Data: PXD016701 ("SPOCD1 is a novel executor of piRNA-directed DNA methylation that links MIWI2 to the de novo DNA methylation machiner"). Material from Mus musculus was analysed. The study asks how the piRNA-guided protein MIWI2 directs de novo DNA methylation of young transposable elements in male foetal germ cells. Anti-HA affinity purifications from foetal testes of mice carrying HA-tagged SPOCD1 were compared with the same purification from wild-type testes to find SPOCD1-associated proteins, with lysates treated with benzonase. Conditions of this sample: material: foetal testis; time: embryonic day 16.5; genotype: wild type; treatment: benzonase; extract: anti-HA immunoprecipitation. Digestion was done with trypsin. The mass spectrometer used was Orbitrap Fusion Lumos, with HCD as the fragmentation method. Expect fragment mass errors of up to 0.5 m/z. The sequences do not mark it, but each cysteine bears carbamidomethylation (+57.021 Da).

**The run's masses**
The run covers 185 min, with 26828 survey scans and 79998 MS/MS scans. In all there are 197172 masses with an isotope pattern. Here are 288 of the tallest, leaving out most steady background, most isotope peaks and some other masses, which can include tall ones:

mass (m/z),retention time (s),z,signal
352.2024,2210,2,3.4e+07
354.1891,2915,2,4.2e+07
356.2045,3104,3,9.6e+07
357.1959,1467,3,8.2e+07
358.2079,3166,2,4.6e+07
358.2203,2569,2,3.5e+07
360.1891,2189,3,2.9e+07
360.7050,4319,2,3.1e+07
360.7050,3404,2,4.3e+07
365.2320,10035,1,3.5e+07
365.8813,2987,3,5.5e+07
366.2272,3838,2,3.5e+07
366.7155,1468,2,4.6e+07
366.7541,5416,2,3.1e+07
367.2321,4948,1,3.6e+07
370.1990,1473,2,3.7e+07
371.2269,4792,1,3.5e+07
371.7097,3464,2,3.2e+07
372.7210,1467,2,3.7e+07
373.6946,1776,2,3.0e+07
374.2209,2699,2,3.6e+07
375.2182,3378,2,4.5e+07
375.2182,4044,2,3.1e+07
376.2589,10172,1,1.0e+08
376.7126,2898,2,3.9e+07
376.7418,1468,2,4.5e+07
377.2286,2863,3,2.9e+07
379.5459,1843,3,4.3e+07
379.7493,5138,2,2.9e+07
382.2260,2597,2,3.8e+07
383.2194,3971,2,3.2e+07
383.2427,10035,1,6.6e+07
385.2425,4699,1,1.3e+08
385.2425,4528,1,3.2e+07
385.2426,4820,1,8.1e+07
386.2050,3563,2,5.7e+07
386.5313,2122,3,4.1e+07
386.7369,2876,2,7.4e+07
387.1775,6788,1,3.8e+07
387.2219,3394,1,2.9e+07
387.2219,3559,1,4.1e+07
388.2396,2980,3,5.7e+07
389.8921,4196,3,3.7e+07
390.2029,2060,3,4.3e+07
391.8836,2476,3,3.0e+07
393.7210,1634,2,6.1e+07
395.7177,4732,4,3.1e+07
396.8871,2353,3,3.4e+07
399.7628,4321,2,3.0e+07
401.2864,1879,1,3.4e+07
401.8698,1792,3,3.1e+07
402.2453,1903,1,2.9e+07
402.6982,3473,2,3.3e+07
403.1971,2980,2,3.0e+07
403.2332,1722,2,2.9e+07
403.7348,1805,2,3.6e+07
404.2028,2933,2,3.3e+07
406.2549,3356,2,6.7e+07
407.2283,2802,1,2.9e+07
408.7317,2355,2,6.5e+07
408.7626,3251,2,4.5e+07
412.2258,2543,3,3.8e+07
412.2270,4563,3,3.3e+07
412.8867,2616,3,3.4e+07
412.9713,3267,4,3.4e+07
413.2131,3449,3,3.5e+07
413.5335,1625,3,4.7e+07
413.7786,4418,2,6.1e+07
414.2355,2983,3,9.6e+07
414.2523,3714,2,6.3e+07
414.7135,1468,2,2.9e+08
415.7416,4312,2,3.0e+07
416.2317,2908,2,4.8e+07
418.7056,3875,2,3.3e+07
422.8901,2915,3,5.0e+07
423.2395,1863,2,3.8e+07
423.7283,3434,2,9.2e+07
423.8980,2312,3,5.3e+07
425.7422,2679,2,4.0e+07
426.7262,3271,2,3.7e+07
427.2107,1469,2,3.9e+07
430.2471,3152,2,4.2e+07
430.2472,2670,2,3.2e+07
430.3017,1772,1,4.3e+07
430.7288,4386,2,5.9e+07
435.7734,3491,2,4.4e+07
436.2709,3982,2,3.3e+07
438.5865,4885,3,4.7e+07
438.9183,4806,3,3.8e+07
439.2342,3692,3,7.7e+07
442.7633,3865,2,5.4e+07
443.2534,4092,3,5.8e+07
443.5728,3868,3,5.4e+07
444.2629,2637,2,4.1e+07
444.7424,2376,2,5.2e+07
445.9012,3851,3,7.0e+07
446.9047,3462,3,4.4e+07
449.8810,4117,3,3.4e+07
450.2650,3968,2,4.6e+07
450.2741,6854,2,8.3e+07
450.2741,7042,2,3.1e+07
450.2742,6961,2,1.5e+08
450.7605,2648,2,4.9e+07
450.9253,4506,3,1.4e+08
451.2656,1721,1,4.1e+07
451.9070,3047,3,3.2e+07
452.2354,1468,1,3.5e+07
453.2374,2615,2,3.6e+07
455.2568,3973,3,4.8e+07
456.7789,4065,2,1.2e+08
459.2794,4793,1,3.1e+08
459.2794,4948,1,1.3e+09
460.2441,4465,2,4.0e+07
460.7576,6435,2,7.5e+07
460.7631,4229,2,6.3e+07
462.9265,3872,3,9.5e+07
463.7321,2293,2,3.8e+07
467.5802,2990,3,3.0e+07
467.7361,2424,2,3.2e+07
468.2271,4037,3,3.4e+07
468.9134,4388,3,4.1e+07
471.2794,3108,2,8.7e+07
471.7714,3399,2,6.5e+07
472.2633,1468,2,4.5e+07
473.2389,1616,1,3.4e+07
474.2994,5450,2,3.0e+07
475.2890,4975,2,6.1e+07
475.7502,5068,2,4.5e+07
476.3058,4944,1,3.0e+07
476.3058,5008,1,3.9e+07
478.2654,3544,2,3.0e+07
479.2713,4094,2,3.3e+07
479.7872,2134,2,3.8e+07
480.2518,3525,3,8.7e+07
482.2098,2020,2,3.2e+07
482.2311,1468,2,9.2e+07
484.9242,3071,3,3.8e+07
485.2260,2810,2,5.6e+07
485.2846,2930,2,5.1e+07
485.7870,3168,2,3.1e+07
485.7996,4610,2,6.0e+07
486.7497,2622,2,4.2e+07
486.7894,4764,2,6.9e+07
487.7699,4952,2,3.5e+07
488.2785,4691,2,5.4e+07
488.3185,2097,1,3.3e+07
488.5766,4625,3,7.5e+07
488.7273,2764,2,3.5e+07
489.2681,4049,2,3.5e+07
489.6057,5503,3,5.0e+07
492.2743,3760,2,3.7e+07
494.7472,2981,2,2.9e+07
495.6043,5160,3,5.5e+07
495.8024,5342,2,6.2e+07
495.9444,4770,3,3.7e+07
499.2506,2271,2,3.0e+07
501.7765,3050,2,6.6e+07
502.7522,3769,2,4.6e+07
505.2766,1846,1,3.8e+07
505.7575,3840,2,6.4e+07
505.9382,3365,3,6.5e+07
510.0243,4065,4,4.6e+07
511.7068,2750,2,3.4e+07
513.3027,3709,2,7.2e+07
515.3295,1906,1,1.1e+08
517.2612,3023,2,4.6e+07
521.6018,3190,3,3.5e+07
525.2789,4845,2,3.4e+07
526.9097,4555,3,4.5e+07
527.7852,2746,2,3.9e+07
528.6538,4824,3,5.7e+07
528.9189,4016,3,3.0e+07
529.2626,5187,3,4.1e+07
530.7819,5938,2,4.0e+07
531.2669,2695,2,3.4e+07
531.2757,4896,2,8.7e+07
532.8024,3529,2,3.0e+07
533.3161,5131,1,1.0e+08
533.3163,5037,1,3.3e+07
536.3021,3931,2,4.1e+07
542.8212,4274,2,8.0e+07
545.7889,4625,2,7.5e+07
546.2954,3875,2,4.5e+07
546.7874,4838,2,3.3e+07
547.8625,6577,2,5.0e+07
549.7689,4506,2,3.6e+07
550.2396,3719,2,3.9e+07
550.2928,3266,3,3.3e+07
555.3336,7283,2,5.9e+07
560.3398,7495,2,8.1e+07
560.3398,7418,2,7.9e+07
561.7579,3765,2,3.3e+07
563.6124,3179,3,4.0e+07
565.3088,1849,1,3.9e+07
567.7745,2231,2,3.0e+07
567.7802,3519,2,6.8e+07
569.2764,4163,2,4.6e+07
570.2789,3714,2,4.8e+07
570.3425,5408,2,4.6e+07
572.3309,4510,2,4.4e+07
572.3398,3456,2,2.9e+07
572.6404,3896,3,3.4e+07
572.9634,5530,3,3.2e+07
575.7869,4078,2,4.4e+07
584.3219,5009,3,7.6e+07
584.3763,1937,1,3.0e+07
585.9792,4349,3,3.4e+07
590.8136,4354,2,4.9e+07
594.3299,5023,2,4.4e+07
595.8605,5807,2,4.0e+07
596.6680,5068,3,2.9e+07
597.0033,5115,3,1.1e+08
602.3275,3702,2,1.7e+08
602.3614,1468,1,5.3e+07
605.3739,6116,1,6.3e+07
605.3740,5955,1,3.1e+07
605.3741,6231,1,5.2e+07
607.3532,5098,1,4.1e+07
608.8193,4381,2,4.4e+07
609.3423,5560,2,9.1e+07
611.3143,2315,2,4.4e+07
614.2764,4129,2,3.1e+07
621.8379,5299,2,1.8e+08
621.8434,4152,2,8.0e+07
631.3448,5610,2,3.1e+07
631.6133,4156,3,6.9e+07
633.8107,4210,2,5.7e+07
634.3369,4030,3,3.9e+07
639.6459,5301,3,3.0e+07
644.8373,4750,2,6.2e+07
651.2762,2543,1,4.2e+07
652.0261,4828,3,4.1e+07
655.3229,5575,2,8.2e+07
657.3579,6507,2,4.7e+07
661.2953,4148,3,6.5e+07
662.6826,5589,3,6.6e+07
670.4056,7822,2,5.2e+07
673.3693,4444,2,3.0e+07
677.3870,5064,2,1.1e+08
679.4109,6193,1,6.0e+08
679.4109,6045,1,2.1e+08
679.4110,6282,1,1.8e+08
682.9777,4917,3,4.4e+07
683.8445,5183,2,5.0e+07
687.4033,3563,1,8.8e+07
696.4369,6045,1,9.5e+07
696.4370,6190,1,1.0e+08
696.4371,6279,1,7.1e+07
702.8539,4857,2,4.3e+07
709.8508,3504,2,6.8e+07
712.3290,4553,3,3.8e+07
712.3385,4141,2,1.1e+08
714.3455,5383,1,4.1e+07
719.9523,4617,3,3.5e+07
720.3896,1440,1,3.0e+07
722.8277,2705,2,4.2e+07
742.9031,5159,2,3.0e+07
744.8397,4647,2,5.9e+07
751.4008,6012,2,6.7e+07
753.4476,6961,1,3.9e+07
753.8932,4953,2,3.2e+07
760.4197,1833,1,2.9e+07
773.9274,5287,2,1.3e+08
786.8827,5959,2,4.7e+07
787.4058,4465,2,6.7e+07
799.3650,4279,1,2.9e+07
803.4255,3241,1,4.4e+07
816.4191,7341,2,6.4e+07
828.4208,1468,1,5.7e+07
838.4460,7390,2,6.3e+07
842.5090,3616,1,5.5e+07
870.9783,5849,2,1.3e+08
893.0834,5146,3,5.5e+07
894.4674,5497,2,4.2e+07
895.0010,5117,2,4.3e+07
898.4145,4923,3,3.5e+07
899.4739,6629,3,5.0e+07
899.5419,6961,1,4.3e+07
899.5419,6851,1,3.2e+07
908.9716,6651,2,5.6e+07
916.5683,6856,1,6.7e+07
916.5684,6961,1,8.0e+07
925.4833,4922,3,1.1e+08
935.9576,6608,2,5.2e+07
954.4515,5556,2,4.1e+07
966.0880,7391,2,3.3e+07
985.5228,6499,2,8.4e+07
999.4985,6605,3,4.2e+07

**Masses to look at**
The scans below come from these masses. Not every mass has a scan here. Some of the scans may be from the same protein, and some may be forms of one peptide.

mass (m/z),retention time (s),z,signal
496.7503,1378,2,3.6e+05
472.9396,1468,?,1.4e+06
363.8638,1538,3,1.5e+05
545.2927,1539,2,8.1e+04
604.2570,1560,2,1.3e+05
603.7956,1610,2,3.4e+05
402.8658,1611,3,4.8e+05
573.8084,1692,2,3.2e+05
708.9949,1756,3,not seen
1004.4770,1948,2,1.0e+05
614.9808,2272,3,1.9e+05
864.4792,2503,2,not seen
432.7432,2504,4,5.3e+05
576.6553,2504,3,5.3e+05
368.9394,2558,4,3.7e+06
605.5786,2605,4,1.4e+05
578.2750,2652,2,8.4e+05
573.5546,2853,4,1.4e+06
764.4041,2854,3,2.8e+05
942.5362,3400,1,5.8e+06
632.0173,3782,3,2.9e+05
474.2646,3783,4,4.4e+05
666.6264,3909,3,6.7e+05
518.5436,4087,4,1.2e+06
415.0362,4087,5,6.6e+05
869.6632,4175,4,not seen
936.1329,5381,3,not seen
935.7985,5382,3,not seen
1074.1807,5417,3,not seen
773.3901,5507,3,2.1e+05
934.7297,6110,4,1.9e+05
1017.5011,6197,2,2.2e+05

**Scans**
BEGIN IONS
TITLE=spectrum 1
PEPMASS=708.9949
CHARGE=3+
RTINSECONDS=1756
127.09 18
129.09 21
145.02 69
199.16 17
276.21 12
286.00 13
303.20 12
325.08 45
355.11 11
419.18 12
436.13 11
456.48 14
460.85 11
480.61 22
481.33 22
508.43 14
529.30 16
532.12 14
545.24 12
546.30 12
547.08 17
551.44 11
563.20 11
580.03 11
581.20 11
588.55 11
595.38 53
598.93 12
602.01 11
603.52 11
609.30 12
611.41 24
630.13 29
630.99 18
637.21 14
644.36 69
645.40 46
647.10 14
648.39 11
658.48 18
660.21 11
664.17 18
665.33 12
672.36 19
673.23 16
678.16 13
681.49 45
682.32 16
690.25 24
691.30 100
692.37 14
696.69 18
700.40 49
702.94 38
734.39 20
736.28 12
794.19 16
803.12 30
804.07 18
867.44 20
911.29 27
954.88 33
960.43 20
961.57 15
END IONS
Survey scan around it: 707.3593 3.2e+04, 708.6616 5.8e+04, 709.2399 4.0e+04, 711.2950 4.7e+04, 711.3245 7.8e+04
Interpreted peaks: 303.20 is y(2) +RK; 734.39 is y(6); 960.43 is y(8) +PE; 595.38 is y(10)++ +KT; 681.49 is y(12)++ +TA; 803.12 is y(14)++ +DQ; 867.44 is y(15)++ +E; 954.88 is y(17)++ +SS; 129.09 is y(1)-H2O; 529.30 is y(4)-NH3; 199.16 is b(2)-H2O; 276.21 is a(3); 911.29 is b(17)++ or y(16)++; 702.94 is parent-H2O+++; 961.57 is y(8) iso1
Proposed sequence: ESSSEDQTAKTPESTENRK as its M+1 isotope
ID confidence: very strong, 99%
Protein: Protein PRRC2C (Prrc2c, Q3TLH4)

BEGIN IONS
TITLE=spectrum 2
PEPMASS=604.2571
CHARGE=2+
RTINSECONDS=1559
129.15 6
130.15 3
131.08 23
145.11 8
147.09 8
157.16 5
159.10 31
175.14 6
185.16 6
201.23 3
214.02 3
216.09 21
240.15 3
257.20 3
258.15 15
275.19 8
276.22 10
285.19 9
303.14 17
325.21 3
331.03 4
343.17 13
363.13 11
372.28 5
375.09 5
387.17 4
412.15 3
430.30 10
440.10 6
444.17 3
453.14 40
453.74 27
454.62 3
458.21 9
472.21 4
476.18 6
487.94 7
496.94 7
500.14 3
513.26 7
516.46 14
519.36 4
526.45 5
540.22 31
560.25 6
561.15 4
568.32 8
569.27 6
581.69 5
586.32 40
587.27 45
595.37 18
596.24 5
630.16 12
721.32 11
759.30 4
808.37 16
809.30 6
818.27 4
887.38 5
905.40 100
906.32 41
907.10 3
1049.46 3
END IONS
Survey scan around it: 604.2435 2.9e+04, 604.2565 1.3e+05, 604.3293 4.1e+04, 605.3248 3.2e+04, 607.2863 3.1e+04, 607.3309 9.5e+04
Interpreted peaks: 147.09 is y(1) +K; 276.22 is y(2) +E; 519.36 is y(4) +QD; 721.32 is y(6) +SD; 808.37 is y(7) +S; 905.40 is y(8) +P; 453.14 is y(8)++; 1049.46 is y(10) +GS; 159.10 is b(2) +SA; 216.09 is b(3) +G; 303.14 is b(4) +S; 129.15 is y(1)-H2O; 258.15 is y(2)-H2O; 887.38 is y(8)-H2O; 516.46 is y(10)-H2O++; 285.19 is b(4)-H2O; 131.08 is a(2); 275.19 is a(4); 372.28 is a(5); 595.37 is parent-H2O++; 809.30 is y(7) iso1; 906.32 is y(8) iso1
Proposed sequence: SAGSPSSDQDEK
ID confidence: very strong, 99%
Protein: Protein PRRC2C (Prrc2c, Q3TLH4)

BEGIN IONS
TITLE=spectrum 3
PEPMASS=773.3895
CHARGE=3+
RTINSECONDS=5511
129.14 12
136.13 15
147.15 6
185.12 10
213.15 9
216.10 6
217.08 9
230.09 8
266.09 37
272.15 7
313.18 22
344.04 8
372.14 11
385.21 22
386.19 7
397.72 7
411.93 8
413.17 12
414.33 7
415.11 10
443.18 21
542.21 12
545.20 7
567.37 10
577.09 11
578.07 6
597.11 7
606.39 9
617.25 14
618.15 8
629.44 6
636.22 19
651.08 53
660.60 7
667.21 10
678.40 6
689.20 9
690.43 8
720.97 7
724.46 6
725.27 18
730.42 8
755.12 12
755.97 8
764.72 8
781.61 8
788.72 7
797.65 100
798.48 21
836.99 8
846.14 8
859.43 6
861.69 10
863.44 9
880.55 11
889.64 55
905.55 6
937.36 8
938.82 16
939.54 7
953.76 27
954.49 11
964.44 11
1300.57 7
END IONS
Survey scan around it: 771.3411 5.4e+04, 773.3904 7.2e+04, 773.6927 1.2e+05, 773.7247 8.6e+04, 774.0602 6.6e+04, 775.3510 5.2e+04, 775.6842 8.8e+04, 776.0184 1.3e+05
Interpreted peaks: 216.10 is y(3)++ +KQR; 617.25 is y(4) +W; 859.43 is y(6) +EI; 1300.57 is y(10); 651.08 is y(10)++; 797.65 is y(13)++ +PPV; 861.69 is y(14)++ +K; 953.76 is y(16)++ +PS; 636.22 is y(16)+++; 266.09 is b(3) +(-17.03)-QGP; 413.17 is b(4) +F; 597.11 is b(6) +PS; 725.27 is b(7) +K; 411.93 is b(8)++ +P; 385.21 is a(4); 730.42 is y(5) or b(14)++
Proposed sequence: (-17.03)-QGPFPSKPPVPDNDEIWKQR
ID confidence: very strong, 99%
Protein: Protein PRRC2C (Prrc2c, Q3TLH4)

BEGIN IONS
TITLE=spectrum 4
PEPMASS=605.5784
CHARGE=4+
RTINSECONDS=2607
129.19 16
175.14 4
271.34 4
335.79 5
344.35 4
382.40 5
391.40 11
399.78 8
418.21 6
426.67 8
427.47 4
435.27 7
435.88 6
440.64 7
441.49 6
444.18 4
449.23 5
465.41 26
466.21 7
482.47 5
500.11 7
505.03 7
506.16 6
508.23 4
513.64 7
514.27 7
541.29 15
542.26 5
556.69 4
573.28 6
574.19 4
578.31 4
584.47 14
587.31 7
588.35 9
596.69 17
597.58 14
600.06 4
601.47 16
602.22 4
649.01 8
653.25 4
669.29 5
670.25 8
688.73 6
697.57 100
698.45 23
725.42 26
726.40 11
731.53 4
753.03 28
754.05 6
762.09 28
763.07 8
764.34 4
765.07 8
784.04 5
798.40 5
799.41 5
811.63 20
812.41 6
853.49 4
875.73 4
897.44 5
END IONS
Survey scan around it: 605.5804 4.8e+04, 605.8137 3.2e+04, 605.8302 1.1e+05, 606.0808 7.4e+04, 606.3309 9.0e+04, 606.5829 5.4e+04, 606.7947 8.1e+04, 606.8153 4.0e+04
Interpreted peaks: 175.14 is y(1) +R; 444.18 is y(4) +AVV; 541.29 is y(5) +P; 725.42 is y(7) +PS; 853.49 is y(8) +K; 584.47 is y(11)++ +GQE; 649.01 is y(12)++ +E; 697.57 is y(13)++ +P; 465.41 is y(13)+++; 762.09 is y(14)++ +E; 811.63 is y(15)++ +V; 670.25 is b(6); 798.40 is b(7) +Q; 399.78 is b(7)++; 897.44 is b(8) +V; 784.04 is b(14)++; 753.03 is y(14)-H2O++; 726.40 is y(7) iso1
Proposed sequence: KVKDAQQVEPEGQEKPSPAVVR
ID confidence: very strong, 99%
Protein: Protein PRRC2C (Prrc2c, Q3TLH4)

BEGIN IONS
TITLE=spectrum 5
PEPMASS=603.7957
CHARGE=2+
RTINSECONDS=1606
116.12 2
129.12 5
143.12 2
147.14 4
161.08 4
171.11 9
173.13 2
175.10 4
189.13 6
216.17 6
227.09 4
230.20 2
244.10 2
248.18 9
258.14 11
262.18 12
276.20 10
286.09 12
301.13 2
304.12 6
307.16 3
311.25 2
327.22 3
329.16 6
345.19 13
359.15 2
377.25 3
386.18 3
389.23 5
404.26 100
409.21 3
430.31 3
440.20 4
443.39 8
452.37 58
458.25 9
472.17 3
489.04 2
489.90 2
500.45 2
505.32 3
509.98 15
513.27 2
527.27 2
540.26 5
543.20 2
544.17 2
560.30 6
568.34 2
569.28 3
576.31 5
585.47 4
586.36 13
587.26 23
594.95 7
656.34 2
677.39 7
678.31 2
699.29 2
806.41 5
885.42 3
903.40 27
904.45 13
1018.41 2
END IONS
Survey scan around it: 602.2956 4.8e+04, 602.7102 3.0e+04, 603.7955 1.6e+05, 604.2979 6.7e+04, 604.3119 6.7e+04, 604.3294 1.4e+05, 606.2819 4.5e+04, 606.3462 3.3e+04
Interpreted peaks: 147.14 is y(1) +K; 248.18 is y(2) +T; 377.25 is y(3) +E; 505.32 is y(4) +K; 576.31 is y(5) +A; 677.39 is y(6) +T; 806.41 is y(7) +E; 903.40 is y(8) +P; 452.37 is y(8)++; 509.98 is y(9)++ +D; 560.30 is y(10)++ +T; 189.13 is b(2) +ST; 304.12 is b(3) +D; 129.12 is y(1)-H2O; 230.20 is y(2)-H2O; 359.15 is y(3)-H2O; 885.42 is y(8)-H2O; 171.11 is b(2)-H2O; 286.09 is b(3)-H2O; 161.08 is a(2); 276.20 is a(3); 678.31 is y(6) iso1; 904.45 is y(8) iso1
Proposed sequence: STDPETAKETK
ID confidence: very strong, 99%
Protein: Protein PRRC2C (Prrc2c, Q3TLH4)

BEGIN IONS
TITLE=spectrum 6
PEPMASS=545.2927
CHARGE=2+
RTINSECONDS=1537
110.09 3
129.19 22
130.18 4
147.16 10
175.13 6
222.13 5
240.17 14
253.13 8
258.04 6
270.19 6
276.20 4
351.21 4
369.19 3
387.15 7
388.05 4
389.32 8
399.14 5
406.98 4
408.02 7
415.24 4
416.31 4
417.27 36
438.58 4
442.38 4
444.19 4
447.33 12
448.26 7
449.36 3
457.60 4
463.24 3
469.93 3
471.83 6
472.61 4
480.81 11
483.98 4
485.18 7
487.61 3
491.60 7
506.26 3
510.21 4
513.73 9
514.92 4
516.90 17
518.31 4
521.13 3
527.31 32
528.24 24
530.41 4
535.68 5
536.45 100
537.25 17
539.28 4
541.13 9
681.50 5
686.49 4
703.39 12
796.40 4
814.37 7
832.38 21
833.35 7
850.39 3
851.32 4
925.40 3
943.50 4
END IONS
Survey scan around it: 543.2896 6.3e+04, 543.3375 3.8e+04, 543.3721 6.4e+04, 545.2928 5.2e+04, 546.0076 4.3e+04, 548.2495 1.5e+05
Interpreted peaks: 147.16 is y(1) +K; 276.20 is y(2) +E; 389.32 is y(3) +L; 703.39 is y(6) +GEK; 832.38 is y(7) +E; 480.81 is y(8)++ +K; 387.15 is b(3) +EKE; 444.19 is b(4) +G; 129.19 is y(1)-H2O; 240.17 is b(2)-H2O; 369.19 is b(3)-H2O; 796.40 is b(7)-H2O; 925.40 is b(8)-H2O; 536.45 is parent-H2O++; 833.35 is y(7) iso1
Proposed sequence: EKEGEKLEK
ID confidence: very strong, 99%
Protein: Protein PRRC2C (Prrc2c, Q3TLH4)

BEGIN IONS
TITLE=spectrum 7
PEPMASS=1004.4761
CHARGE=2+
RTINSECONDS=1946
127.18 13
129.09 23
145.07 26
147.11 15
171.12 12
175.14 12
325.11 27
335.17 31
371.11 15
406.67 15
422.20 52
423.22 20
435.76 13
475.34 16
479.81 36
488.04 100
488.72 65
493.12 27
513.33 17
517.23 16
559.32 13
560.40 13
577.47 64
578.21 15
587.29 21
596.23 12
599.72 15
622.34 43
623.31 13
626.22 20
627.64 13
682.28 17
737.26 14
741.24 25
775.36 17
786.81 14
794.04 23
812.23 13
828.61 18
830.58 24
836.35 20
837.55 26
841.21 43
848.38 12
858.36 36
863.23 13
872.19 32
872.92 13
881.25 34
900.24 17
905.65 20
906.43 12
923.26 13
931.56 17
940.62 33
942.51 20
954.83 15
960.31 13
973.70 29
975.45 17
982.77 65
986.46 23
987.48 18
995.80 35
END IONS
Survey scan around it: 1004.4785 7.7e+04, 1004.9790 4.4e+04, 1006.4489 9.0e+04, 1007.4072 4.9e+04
Interpreted peaks: 147.11 is y(1) +K; 335.17 is y(3) +ST; 422.20 is y(4) +S; 493.12 is y(5) +A; 622.34 is y(6) +E; 737.26 is y(7) +D; 836.35 is y(8) +V; 682.28 is y(12)++; 841.21 is y(15)++ +STE; 905.65 is y(16)++ +E; 129.09 is y(1)-H2O; 741.24 is b(7)-H2O; 171.12 is a(2); 995.80 is parent-H2O++; 423.22 is y(4) iso1; 623.31 is y(6) iso1
Proposed sequence: TPESTENRKEVDEASSTK
ID confidence: very strong, 99%
Protein: Protein PRRC2C (Prrc2c, Q3TLH4)

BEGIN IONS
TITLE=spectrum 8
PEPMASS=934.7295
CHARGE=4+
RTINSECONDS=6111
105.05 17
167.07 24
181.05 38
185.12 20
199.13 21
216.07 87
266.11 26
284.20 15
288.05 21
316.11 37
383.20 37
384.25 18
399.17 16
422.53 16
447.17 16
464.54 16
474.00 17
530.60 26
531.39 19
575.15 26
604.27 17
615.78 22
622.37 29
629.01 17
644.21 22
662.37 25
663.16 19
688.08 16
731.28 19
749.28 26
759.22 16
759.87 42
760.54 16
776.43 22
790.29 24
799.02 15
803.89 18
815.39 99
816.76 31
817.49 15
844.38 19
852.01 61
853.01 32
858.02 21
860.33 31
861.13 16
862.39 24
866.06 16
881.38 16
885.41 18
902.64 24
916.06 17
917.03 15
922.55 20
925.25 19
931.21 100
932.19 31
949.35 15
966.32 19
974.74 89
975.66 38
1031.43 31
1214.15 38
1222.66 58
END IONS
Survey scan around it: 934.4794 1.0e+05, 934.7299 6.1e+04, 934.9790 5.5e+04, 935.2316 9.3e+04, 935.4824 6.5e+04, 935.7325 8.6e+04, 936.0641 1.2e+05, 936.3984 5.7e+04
Interpreted peaks: 759.87 is y(13)++; 816.76 is y(14)++ +I; 902.64 is y(16)++ +TA; 931.21 is y(17)++ +G; 974.74 is y(18)++ +S; 1031.43 is y(19)++ +L; 688.08 is y(19)+++; 815.39 is y(23)+++; 858.02 is y(24)+++ +Q; 216.07 is b(2) +SQ; 662.37 is b(6); 790.29 is b(7) +Q; 199.13 is b(2)-NH3; 860.33 is b(8)-NH3; 885.41 is b(17)-H2O++; 644.21 is b(6)-H2O or y(18)-H2O+++; 852.01 is y(15)++ or y(24)-H2O+++; 966.32 is b(19)++ or y(18)-NH3++
Proposed sequence: SQPAFMQSSLSQPSVVLSGTAIHNFPAVQHQELAK as its M+1 isotope
ID confidence: strong, 90%
Protein: Protein PRRC2C (Prrc2c, Q3TLH4)

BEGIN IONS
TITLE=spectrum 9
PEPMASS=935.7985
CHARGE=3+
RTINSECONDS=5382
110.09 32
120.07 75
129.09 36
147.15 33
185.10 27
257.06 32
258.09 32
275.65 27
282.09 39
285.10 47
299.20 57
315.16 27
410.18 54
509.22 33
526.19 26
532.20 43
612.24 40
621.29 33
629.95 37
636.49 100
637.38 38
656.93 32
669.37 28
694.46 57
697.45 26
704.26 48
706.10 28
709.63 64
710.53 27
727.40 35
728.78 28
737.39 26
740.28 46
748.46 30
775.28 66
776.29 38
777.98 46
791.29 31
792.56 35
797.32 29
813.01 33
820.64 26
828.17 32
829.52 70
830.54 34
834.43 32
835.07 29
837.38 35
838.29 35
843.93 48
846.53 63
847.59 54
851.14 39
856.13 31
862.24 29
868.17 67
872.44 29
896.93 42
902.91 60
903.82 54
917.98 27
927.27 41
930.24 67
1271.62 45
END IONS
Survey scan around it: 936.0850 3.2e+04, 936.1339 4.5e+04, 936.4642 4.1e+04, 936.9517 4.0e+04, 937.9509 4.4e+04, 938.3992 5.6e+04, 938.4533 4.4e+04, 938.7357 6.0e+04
Interpreted peaks: 147.15 is y(1) +K; 532.20 is y(4) +QEK; 704.26 is y(6) +GD; 775.28 is y(7) +A; 846.53 is y(8) +A; 1271.62 is y(12); 636.49 is y(12)++; 709.63 is y(13)++ +F; 902.91 is y(16)++ +QQE; 299.20 is b(3) +QGI; 526.19 is b(5) +QV; 727.40 is b(7) +NS; 694.46 is b(12)++; 129.09 is y(1)-H2O; 257.06 is y(2)-H2O; 120.07 is Imm-F; 776.29 is y(7) iso1
Proposed sequence: QGIQVNSQFQQEFPSLQAAGDQEKK
ID confidence: very strong, 99%
Protein: a variant or close relative of Protein PRRC2C (Prrc2c, Q3TLH4)

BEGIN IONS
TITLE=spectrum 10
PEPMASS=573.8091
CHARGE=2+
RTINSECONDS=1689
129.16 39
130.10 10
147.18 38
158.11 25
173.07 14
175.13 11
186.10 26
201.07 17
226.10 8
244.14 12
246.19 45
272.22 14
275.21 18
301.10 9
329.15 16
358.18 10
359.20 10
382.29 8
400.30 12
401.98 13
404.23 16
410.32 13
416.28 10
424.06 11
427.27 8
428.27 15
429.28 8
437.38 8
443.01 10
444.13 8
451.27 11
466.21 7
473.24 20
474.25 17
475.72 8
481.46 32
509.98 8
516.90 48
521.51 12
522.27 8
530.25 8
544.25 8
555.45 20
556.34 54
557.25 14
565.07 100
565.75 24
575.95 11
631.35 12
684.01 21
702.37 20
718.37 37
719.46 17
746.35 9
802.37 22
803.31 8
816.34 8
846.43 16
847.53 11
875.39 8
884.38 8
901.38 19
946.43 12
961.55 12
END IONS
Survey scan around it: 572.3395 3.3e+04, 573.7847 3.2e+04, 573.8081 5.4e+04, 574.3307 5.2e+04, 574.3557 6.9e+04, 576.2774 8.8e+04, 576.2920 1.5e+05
Interpreted peaks: 147.18 is y(1) +K; 246.19 is y(2) +V; 416.28 is y(4) +AV; 544.25 is y(5) +Q; 631.35 is y(6) +S; 718.37 is y(7) +S; 846.43 is y(8) +K; 961.55 is y(9) +D; 481.46 is y(9)++; 516.90 is y(10)++ +A; 186.10 is b(2) +NA; 301.10 is b(3) +D; 802.37 is b(8); 901.38 is b(9) +V; 129.16 is y(1)-H2O; 884.38 is b(9)-NH3; 158.11 is a(2); 565.07 is parent-H2O++; 719.46 is y(7) iso1; 803.31 is b(8) iso1
Proposed sequence: NADKSSQAVVK
ID confidence: very strong, 99%
Protein: Protein PRRC2C (Prrc2c, Q3TLH4)

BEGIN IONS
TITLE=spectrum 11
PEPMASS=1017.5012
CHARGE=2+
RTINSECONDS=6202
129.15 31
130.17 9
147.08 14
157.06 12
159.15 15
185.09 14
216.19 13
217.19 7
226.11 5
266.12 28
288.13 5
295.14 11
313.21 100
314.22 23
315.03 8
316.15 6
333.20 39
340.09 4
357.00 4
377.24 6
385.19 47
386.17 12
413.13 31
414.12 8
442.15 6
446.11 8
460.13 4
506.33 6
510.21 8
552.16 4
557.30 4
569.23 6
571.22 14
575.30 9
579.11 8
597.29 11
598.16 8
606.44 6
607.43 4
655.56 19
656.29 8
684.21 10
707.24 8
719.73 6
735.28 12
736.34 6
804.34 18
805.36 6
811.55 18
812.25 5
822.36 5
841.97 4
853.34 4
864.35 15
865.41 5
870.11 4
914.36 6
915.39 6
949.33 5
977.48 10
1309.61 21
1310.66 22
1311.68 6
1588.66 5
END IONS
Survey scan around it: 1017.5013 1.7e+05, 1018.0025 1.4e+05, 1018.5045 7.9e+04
Against scan 3, this peptide measures about 284.16 Da lighter. Shared peaks include that scan's b(3), b(4) and b(6). Moved by the same mass, divided by the ion's charge: scan 3's y(4) to 333.20 (y(2) here), y(6) to 575.30 (y(4) here), y(13)++ to 655.56 (y(11)++ here), y(16)++ to 811.55 (y(14)++ here).
Interpreted peaks: 147.08 is y(1) +K; 333.20 is y(2) +W; 446.11 is y(3) +I; 575.30 is y(4) +E; 1309.61 is y(11); 655.56 is y(11)++; 811.55 is y(14)++ +PSK; 266.12 is b(3) +(-17.03)-QGP; 413.13 is b(4) +F; 510.21 is b(5) +P; 597.29 is b(6) +S; 822.36 is b(8) +KP; 1588.66 is b(15); 129.15 is y(1)-H2O; 557.30 is y(4)-H2O; 579.11 is b(6)-H2O; 707.24 is b(7)-H2O; 385.19 is a(4); 569.23 is a(6); 804.34 is y(6) or b(8)-H2O; 159.15 is Imm-W; 414.12 is b(4) iso1
Proposed sequence: (-17.03)-QGPFPSKPPVPDNDEIWK
ID confidence: very strong, 99%
Protein: Protein PRRC2C (Prrc2c, Q3TLH4)

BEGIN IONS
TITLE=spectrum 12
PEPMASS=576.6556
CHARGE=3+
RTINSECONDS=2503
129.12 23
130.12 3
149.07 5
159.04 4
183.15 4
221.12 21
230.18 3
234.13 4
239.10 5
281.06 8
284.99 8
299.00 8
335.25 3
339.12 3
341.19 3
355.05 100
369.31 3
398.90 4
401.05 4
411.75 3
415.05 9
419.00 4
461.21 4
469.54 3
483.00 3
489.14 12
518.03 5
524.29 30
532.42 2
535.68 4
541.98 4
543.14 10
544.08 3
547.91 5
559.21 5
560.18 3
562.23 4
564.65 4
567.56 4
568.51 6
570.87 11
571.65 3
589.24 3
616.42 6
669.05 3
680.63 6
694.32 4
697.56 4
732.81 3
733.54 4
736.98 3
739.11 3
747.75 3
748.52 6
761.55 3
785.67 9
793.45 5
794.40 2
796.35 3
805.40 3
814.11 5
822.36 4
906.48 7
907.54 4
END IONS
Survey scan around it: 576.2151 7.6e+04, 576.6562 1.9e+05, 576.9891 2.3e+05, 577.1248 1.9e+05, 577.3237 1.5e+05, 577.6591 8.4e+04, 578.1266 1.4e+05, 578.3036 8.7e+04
Interpreted peaks: 234.13 is y(2) +KS; 335.25 is y(3) +T; 694.32 is y(6) +TEE; 822.36 is y(7) +K; 616.42 is y(11)++; 736.98 is y(13)++ +IK; 785.67 is y(14)++ +P; 524.29 is y(14)+++; 814.11 is y(15)++ +G; 543.14 is y(15)+++; 159.04 is b(2) +TG; 369.31 is b(4) +PI; 793.45 is b(8); 906.48 is b(9) +I; 570.87 is parent-H2O+++; 794.40 is b(8) iso1; 907.54 is b(9) iso1
Proposed sequence: TGPIKPQAIKTEETKS
ID confidence: very strong, 99%
Protein: Protein PRRC2C (Prrc2c, Q3TLH4)

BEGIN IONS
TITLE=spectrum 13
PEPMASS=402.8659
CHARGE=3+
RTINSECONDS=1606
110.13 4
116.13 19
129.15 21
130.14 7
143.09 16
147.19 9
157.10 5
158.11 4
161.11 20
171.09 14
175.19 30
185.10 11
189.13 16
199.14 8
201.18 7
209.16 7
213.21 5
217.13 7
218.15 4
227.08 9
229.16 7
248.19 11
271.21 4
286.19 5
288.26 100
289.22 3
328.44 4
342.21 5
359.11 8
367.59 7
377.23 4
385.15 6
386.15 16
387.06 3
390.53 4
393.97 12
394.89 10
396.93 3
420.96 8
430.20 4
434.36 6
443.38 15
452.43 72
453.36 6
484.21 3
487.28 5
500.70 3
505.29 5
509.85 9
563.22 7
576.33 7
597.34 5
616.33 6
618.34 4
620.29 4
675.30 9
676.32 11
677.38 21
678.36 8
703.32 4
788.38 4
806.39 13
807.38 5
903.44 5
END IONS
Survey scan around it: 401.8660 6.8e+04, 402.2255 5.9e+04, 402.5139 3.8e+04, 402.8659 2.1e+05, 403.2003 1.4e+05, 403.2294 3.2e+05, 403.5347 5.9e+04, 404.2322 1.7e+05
The same neutral mass as scan 5, in a different charge state and at about the same time. The peaks in common include scan 5's y(3), y(4), y(5), y(6), y(7), y(8), y(8)++ and y(9)++.
Interpreted peaks: 147.19 is y(1) +K; 248.19 is y(2) +T; 377.23 is y(3) +E; 505.29 is y(4) +K; 576.33 is y(5) +A; 288.26 is y(5)++; 677.38 is y(6) +T; 806.39 is y(7) +E; 903.44 is y(8) +P; 452.43 is y(8)++; 509.85 is y(9)++ +D; 189.13 is b(2) +ST; 129.15 is y(1)-H2O; 487.28 is y(4)-H2O; 443.38 is y(8)-H2O++; 171.09 is b(2)-H2O; 286.19 is b(3)-H2O; 161.11 is a(2); 678.36 is y(6) iso1; 807.38 is y(7) iso1
Proposed sequence: STDPETAKETK
ID confidence: very strong, 99%
Protein: Protein PRRC2C (Prrc2c, Q3TLH4)

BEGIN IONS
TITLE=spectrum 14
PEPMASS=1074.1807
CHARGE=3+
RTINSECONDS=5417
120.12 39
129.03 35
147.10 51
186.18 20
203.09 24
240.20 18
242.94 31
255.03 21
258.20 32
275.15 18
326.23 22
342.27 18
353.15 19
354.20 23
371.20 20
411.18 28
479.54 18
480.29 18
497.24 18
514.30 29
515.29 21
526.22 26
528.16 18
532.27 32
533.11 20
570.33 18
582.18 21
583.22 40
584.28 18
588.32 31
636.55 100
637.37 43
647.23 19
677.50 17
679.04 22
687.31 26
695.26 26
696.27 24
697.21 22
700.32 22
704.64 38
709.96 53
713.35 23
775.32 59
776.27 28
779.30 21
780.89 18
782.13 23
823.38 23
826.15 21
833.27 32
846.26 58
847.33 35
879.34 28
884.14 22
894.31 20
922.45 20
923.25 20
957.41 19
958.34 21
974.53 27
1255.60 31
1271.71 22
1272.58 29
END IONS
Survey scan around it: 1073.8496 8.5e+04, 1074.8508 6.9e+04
Interpreted peaks: 147.10 is y(1) +K; 275.15 is y(2) +K; 532.27 is y(4) +QE; 647.23 is y(5) +D; 775.32 is y(7) +AG; 846.26 is y(8) +A; 974.53 is y(9) +Q; 1271.71 is y(12) +PSL; 636.55 is y(12)++; 709.96 is y(13)++ +F; 242.94 is b(3) +QGG; 371.20 is b(4) +Q; 713.35 is b(8); 129.03 is y(1)-H2O; 514.30 is y(4)-H2O; 687.31 is y(6)-NH3; 957.41 is y(9)-NH3; 354.20 is b(4)-NH3; 411.18 is b(5)-NH3; 526.22 is b(6)-NH3; 582.18 is b(7)-H2O; 583.22 is b(7)-NH3; 695.26 is b(8)-H2O; 823.38 is b(9)-H2O; 922.45 is b(10)-H2O; 186.18 is b(2) or b(4)++; 353.15 is b(4)-H2O or y(6)++; 120.12 is Imm-F; 584.28 is b(7)-NH3 iso1; 776.27 is y(7) iso1; 847.33 is y(8) iso1
Proposed sequence: QGGQGDGIQVNSQFQQEFPSLQAAGDQEKK as its M+1 isotope
ID confidence: strong, 85%
Protein: Protein PRRC2C (Prrc2c, Q3TLH4)

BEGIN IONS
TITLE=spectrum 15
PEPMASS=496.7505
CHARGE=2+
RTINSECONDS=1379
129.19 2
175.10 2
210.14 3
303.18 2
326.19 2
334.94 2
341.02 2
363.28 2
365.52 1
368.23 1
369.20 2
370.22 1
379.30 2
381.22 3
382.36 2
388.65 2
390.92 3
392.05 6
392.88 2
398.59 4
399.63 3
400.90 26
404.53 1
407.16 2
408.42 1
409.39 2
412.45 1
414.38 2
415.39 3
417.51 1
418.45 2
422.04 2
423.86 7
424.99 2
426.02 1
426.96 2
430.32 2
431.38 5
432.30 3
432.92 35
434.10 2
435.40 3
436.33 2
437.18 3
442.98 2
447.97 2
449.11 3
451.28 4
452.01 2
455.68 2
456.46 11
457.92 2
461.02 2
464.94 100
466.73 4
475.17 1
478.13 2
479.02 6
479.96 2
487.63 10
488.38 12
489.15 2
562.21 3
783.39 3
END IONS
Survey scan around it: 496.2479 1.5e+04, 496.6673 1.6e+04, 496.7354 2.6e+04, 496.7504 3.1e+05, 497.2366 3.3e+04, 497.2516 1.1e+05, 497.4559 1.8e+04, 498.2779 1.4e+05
Interpreted peaks: 431.38 is y(3) +QRK; 432.92 is b(3) +RM(+15.99)E; 562.21 is b(4) +E; 487.63 is parent-H2O++; 434.10 is b(3) iso1
Proposed sequence: RM(+15.99)EEQRK
ID confidence: strong, 95%
Protein: Protein PRRC2C (Prrc2c, Q3TLH4)

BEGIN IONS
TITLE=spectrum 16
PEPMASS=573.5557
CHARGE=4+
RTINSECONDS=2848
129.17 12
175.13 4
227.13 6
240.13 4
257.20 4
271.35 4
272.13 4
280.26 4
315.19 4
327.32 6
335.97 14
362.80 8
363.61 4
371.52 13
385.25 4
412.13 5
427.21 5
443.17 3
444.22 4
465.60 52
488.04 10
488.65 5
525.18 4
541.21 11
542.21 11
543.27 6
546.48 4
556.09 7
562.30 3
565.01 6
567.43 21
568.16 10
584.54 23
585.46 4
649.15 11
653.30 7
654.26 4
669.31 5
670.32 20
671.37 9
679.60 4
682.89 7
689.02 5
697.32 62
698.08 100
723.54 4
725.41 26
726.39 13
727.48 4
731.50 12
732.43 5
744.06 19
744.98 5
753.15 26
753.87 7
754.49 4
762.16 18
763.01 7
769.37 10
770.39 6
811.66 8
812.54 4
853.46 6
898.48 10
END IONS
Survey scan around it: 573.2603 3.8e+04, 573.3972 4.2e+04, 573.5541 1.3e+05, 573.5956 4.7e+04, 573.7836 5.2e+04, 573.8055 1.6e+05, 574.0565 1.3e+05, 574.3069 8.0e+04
Compared with scan 4, this peptide measures about 128.09 Da lighter. The peaks in common include that scan's y(4), y(5), y(7), y(8), y(12)++, y(13)++, y(13)+++ and y(14)++. Shifted by that mass, divided by the ion's charge: scan 4's b(6) to 542.21 (b(5) here), b(7) to 670.32 (b(6) here), b(7)++ to 335.97 (b(6)++ here), b(8) to 769.37 (b(7) here).
Interpreted peaks: 175.13 is y(1) +R; 444.22 is y(4) +AVV; 541.21 is y(5) +P; 725.41 is y(7) +PS; 853.46 is y(8) +K; 649.15 is y(12)++; 697.32 is y(13)++ +P; 465.60 is y(13)+++; 762.16 is y(14)++ +E; 731.50 is y(20)+++; 542.21 is b(5); 670.32 is b(6) +Q; 335.97 is b(6)++; 769.37 is b(7) +V; 898.48 is b(8) +E; 653.30 is b(6)-NH3; 315.19 is a(3); 584.54 is y(11)++ or b(16)+++; 671.37 is b(6) iso1; 726.39 is y(7) iso1; 770.39 is b(7) iso1
Proposed sequence: VKDAQQVEPEGQEKPSPAVVR
ID confidence: very strong, 99%
Protein: Protein PRRC2C (Prrc2c, Q3TLH4)

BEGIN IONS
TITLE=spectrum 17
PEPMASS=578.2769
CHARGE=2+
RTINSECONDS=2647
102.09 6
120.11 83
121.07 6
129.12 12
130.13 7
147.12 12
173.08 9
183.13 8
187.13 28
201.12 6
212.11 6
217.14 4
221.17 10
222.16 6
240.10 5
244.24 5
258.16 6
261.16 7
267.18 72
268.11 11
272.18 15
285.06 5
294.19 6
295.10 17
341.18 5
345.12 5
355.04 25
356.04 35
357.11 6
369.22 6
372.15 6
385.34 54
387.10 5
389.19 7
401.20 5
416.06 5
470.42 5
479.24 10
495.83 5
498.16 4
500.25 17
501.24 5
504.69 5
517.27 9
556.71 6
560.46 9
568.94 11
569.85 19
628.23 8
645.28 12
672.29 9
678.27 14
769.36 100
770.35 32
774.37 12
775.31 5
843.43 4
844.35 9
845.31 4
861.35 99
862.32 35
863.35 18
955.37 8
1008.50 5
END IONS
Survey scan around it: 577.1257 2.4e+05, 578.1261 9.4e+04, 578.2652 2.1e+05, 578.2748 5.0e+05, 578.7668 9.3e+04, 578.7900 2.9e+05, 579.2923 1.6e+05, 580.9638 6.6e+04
Interpreted peaks: 147.12 is y(1) +K; 261.16 is y(2) +N; 389.19 is y(3) +Q; 517.27 is y(4) +Q; 645.28 is y(5) +Q; 774.37 is y(6) +E; 861.35 is y(7) +S; 1008.50 is y(8) +F; 504.69 is y(8)++; 295.10 is b(2) +FF; 129.12 is y(1)-H2O; 372.15 is y(3)-NH3; 500.25 is y(4)-NH3; 628.23 is y(5)-NH3; 843.43 is y(7)-H2O; 844.35 is y(7)-NH3; 267.18 is a(2); 501.24 is y(4)-NH3 iso1; 775.31 is y(6) iso1; 845.31 is y(7)-NH3 iso1; 862.32 is y(7) iso1
Proposed sequence: FFSEQQQNK
ID confidence: very strong, 99%
Protein: Protein PRRC2C (Prrc2c, Q3TLH4)

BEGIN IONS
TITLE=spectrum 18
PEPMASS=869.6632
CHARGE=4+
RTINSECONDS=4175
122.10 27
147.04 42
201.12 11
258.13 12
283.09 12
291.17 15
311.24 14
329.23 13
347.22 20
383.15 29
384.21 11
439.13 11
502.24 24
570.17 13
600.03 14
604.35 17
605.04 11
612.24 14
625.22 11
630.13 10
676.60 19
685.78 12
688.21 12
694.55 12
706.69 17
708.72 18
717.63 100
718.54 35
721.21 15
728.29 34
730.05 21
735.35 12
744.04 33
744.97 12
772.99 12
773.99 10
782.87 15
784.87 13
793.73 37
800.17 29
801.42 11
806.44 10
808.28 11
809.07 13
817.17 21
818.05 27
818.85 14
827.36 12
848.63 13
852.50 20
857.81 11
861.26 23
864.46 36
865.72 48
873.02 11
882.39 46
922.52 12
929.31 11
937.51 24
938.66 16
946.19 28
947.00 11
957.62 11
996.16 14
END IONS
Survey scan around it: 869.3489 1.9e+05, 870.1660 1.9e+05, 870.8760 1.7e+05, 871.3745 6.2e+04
Interpreted peaks: 147.04 is y(1) +K; 864.46 is y(7); 717.63 is y(13)++; 882.39 is y(16)++ +EAE; 946.19 is y(17)++ +Q; 800.17 is b(7); 694.55 is b(12)++; 744.04 is b(13)++ +V; 793.73 is b(14)++ +V; 957.62 is b(17)++ +QEA; 439.13 is y(3)-H2O
Proposed sequence: (-17.03)-QDSNRSEKETTQVVQEAEPESGAQPRPGYFK
ID confidence: very strong, 99%
Protein: Protein PRRC2C (Prrc2c, Q3TLH4)

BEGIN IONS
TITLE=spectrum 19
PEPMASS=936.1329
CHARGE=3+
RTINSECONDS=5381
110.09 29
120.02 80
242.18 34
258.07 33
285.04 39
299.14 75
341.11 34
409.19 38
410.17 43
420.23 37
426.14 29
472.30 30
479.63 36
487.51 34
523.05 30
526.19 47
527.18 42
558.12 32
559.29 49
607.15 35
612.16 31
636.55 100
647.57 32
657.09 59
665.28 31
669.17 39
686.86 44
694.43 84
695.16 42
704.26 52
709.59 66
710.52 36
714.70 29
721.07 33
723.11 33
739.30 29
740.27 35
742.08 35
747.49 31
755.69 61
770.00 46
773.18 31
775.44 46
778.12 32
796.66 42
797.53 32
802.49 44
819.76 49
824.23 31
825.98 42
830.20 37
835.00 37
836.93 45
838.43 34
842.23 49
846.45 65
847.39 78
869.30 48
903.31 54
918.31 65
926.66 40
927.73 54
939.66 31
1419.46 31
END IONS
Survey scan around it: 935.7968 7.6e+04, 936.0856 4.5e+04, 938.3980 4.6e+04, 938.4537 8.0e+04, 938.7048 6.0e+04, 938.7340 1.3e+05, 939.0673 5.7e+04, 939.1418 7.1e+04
Interpreted peaks: 704.26 is y(6); 775.44 is y(7) +A; 846.45 is y(8) +A; 636.55 is y(12)++; 838.43 is y(15)++ +QEF; 299.14 is b(3) +QGI; 526.19 is b(5) +QV; 694.43 is b(12)++; 120.02 is Imm-F
Proposed sequence: QGIQVNSQFQQEFPSLQAAGDQEKK as its M+1 isotope
ID confidence: strong, 90%
Protein: a variant or close relative of Protein PRRC2C (Prrc2c, Q3TLH4)

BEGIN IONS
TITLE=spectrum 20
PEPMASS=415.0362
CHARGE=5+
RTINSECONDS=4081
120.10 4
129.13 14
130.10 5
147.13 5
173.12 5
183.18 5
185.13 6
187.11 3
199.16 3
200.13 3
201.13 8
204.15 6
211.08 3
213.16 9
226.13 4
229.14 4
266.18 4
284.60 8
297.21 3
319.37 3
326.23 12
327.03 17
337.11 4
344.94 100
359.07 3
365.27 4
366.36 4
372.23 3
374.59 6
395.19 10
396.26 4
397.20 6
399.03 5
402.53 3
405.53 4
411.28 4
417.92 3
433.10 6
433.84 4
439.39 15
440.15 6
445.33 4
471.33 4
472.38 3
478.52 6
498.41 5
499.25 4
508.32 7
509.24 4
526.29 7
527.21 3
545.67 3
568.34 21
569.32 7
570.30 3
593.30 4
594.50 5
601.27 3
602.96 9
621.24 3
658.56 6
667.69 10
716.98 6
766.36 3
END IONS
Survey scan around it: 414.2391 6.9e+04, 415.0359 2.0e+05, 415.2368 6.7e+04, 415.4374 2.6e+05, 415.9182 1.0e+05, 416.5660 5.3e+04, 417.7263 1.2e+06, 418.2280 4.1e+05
Interpreted peaks: 147.13 is y(1) +K; 204.15 is y(2) +G; 471.33 is y(5) +GPI; 568.34 is y(6) +P; 284.60 is y(6)++; 602.96 is y(11)++; 667.69 is y(12)++ +E; 716.98 is y(13)++ +V; 211.08 is b(2) +LP; 326.23 is b(3) +D; 526.29 is b(5) +LS; 129.13 is y(1)-H2O; 508.32 is b(5)-H2O; 183.18 is a(2); 439.39 is b(4) or y(12)-H2O+++; 569.32 is y(6) iso1
Proposed sequence: LPDLSLVENKEHKPGPIGK
ID confidence: very strong, 99%
Protein: Protein PRRC2C (Prrc2c, Q3TLH4)

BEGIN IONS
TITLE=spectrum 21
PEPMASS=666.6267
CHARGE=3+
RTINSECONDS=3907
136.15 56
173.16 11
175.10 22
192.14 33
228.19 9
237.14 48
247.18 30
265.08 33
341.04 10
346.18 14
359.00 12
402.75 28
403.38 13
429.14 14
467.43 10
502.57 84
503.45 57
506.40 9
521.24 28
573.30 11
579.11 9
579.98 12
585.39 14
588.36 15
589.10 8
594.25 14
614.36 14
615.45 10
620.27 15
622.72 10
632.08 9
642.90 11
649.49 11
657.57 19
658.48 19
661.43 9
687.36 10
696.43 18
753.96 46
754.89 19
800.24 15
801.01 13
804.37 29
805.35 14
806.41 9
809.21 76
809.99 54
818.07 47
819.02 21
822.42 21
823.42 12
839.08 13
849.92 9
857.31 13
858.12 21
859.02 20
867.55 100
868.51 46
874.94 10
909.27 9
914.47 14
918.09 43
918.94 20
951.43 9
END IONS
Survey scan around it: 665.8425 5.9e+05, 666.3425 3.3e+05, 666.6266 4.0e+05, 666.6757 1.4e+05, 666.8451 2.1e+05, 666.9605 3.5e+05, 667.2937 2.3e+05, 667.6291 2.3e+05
Interpreted peaks: 753.96 is y(5); 642.90 is y(10)++; 858.12 is b(9); 622.72 is b(12)++ +ERT; 687.36 is b(13)++ +E; 839.08 is b(15)++ +M(+15.99)R; 175.10 is y(1) or b(2); 754.89 is y(5) iso1
Proposed sequence: SSPESPEGSERTEM(+15.99)RM(+15.99)R
ID confidence: strong, 90%
Protein: Regulator of G-protein signaling 20 (Rgs20, E9Q720)

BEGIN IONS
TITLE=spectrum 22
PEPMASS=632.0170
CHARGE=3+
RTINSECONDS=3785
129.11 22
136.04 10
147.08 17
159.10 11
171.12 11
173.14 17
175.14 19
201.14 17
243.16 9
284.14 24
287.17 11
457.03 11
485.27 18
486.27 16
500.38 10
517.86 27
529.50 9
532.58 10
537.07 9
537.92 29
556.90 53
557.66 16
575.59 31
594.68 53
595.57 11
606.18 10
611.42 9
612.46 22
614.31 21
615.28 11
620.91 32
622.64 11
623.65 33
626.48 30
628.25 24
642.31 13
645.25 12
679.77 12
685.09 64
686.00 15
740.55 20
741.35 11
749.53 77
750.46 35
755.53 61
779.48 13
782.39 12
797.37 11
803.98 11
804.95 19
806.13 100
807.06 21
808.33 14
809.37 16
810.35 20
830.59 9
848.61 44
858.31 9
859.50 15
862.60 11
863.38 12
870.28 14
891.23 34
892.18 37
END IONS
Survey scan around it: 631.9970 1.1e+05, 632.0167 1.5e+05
Interpreted peaks: 175.14 is y(1) +R; 556.90 is y(9)++; 620.91 is y(10)++ +Q; 685.09 is y(11)++ +K; 749.53 is y(12)++ +E; 806.13 is y(13)++ +I; 862.60 is y(14)++ +I; 575.59 is y(14)+++; 891.23 is y(15)++ +G; 594.68 is y(15)+++; 171.12 is b(2) +LG; 284.14 is b(3) +I; 782.39 is b(7); 532.58 is b(10)++ +PSP; 287.17 is y(2)-NH3 or y(4)++
Proposed sequence: LGIIEKQPSPEELRER
ID confidence: very strong, 99%
Protein: Protein PRRC2C (Prrc2c, Q3TLH4)

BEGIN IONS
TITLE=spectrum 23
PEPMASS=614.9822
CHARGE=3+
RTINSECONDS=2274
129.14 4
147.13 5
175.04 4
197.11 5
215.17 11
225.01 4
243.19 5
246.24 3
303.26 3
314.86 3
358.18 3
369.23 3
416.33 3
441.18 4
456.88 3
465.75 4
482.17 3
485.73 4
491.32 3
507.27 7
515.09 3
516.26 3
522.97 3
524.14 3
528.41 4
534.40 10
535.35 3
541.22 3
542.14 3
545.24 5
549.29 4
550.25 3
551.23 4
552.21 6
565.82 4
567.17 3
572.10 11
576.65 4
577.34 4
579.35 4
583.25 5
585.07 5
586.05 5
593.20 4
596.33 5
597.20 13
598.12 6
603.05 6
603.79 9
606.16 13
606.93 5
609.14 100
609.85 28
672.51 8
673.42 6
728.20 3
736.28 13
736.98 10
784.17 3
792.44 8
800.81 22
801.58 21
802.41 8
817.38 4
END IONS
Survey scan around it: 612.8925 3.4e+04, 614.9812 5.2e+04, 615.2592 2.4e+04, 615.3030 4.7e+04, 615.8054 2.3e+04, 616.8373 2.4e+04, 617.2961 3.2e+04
Interpreted peaks: 175.04 is y(1) +R; 303.26 is y(2) +Q; 416.33 is y(3) +L; 545.24 is y(4) +E; 672.51 is y(10)++; 736.28 is y(11)++ +Q; 800.81 is y(12)++ +E; 534.40 is y(12)+++; 572.10 is y(13)+++ +L; 243.19 is b(2) +EL; 215.17 is a(2); 609.14 is parent-H2O+++
Proposed sequence: ELEQQREKEQELQR
ID confidence: very strong, 99%
Protein: Protein PRRC2C (Prrc2c, Q3TLH4)

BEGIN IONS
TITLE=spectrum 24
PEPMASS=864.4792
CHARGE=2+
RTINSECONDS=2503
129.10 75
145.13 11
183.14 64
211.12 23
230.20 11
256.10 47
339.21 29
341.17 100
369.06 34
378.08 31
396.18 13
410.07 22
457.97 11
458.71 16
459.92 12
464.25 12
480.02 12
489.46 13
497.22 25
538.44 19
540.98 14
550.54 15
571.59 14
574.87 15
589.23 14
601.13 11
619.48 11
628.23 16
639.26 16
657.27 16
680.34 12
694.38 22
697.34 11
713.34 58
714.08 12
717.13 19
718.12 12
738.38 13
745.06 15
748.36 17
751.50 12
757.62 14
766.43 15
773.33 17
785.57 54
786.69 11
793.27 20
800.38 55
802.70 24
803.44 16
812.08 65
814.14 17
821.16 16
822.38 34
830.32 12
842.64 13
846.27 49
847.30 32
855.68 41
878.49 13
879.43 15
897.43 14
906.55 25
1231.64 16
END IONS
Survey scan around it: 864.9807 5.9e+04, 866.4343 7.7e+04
Same neutral mass as scan 12, in a different charge state and at about the same time. Recurring here: scan 12's b(4), b(8), b(9), y(7), y(14)++ and y(15)++.
Interpreted peaks: 464.25 is y(4); 822.38 is y(7) +KTE; 1231.64 is y(11); 680.34 is y(12)++ +K; 785.57 is y(14)++ +PI; 814.14 is y(15)++ +G; 256.10 is b(3) +TGP; 369.06 is b(4) +I; 497.22 is b(5) +K; 793.27 is b(8) +PQA; 906.55 is b(9) +I; 812.08 is b(15)++; 341.17 is a(4); 694.38 is y(6) or a(7); 855.68 is parent-H2O++
Proposed sequence: TGPIKPQAIKTEETKS
ID confidence: very strong, 99%
Protein: Protein PRRC2C (Prrc2c, Q3TLH4)

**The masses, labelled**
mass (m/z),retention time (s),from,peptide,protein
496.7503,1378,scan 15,RM(+15.99)EEQRK,Prrc2c
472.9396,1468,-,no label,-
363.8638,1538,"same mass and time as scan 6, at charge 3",EKEGEKLEK,Prrc2c
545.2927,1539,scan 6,EKEGEKLEK,Prrc2c
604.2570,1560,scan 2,SAGSPSSDQDEK,Prrc2c
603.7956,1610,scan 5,STDPETAKETK,Prrc2c
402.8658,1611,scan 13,STDPETAKETK,Prrc2c
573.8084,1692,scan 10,NADKSSQAVVK,Prrc2c
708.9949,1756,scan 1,ESSSEDQTAKTPESTENRK as its M+1 isotope,Prrc2c
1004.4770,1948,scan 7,TPESTENRKEVDEASSTK,Prrc2c
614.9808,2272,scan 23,ELEQQREKEQELQR,Prrc2c
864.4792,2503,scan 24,TGPIKPQAIKTEETKS,Prrc2c
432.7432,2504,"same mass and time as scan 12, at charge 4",TGPIKPQAIKTEETKS,Prrc2c
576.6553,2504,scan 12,TGPIKPQAIKTEETKS,Prrc2c
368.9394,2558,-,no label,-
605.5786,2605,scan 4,KVKDAQQVEPEGQEKPSPAVVR,Prrc2c
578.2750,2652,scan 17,FFSEQQQNK,Prrc2c
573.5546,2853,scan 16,VKDAQQVEPEGQEKPSPAVVR,Prrc2c
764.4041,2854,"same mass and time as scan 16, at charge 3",VKDAQQVEPEGQEKPSPAVVR,Prrc2c
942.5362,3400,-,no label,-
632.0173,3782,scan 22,LGIIEKQPSPEELRER,Prrc2c
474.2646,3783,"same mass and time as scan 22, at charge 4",LGIIEKQPSPEELRER,Prrc2c
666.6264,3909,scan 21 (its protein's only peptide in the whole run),SSPESPEGSERTEM(+15.99)RM(+15.99)R,Rgs20 (rests on one peptide)
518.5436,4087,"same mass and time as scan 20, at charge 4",LPDLSLVENKEHKPGPIGK,Prrc2c
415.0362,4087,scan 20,LPDLSLVENKEHKPGPIGK,Prrc2c
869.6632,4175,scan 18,(-17.03)-QDSNRSEKETTQVVQEAEPESGAQPRPGYFK,Prrc2c
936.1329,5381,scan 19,QGIQVNSQFQQEFPSLQAAGDQEKK as its M+1 isotope,a variant or close relative of Prrc2c
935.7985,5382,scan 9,QGIQVNSQFQQEFPSLQAAGDQEKK,a variant or close relative of Prrc2c
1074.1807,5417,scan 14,QGGQGDGIQVNSQFQQEFPSLQAAGDQEKK as its M+1 isotope,Prrc2c
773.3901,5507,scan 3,(-17.03)-QGPFPSKPPVPDNDEIWKQR,Prrc2c
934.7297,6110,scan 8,SQPAFMQSSLSQPSVVLSGTAIHNFPAVQHQELAK as its M+1 isotope,Prrc2c
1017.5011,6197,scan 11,(-17.03)-QGPFPSKPPVPDNDEIWK,Prrc2c

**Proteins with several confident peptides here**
- Scans 1, 2, 3, 4, 5, 6, 7, 8, 9, 10, 11, 12, 13, 14, 15, 16, 17, 18, 19, 20, 22, 23 and 24: 20 peptides of Protein PRRC2C (Prrc2c, Q3TLH4) or of its close relatives.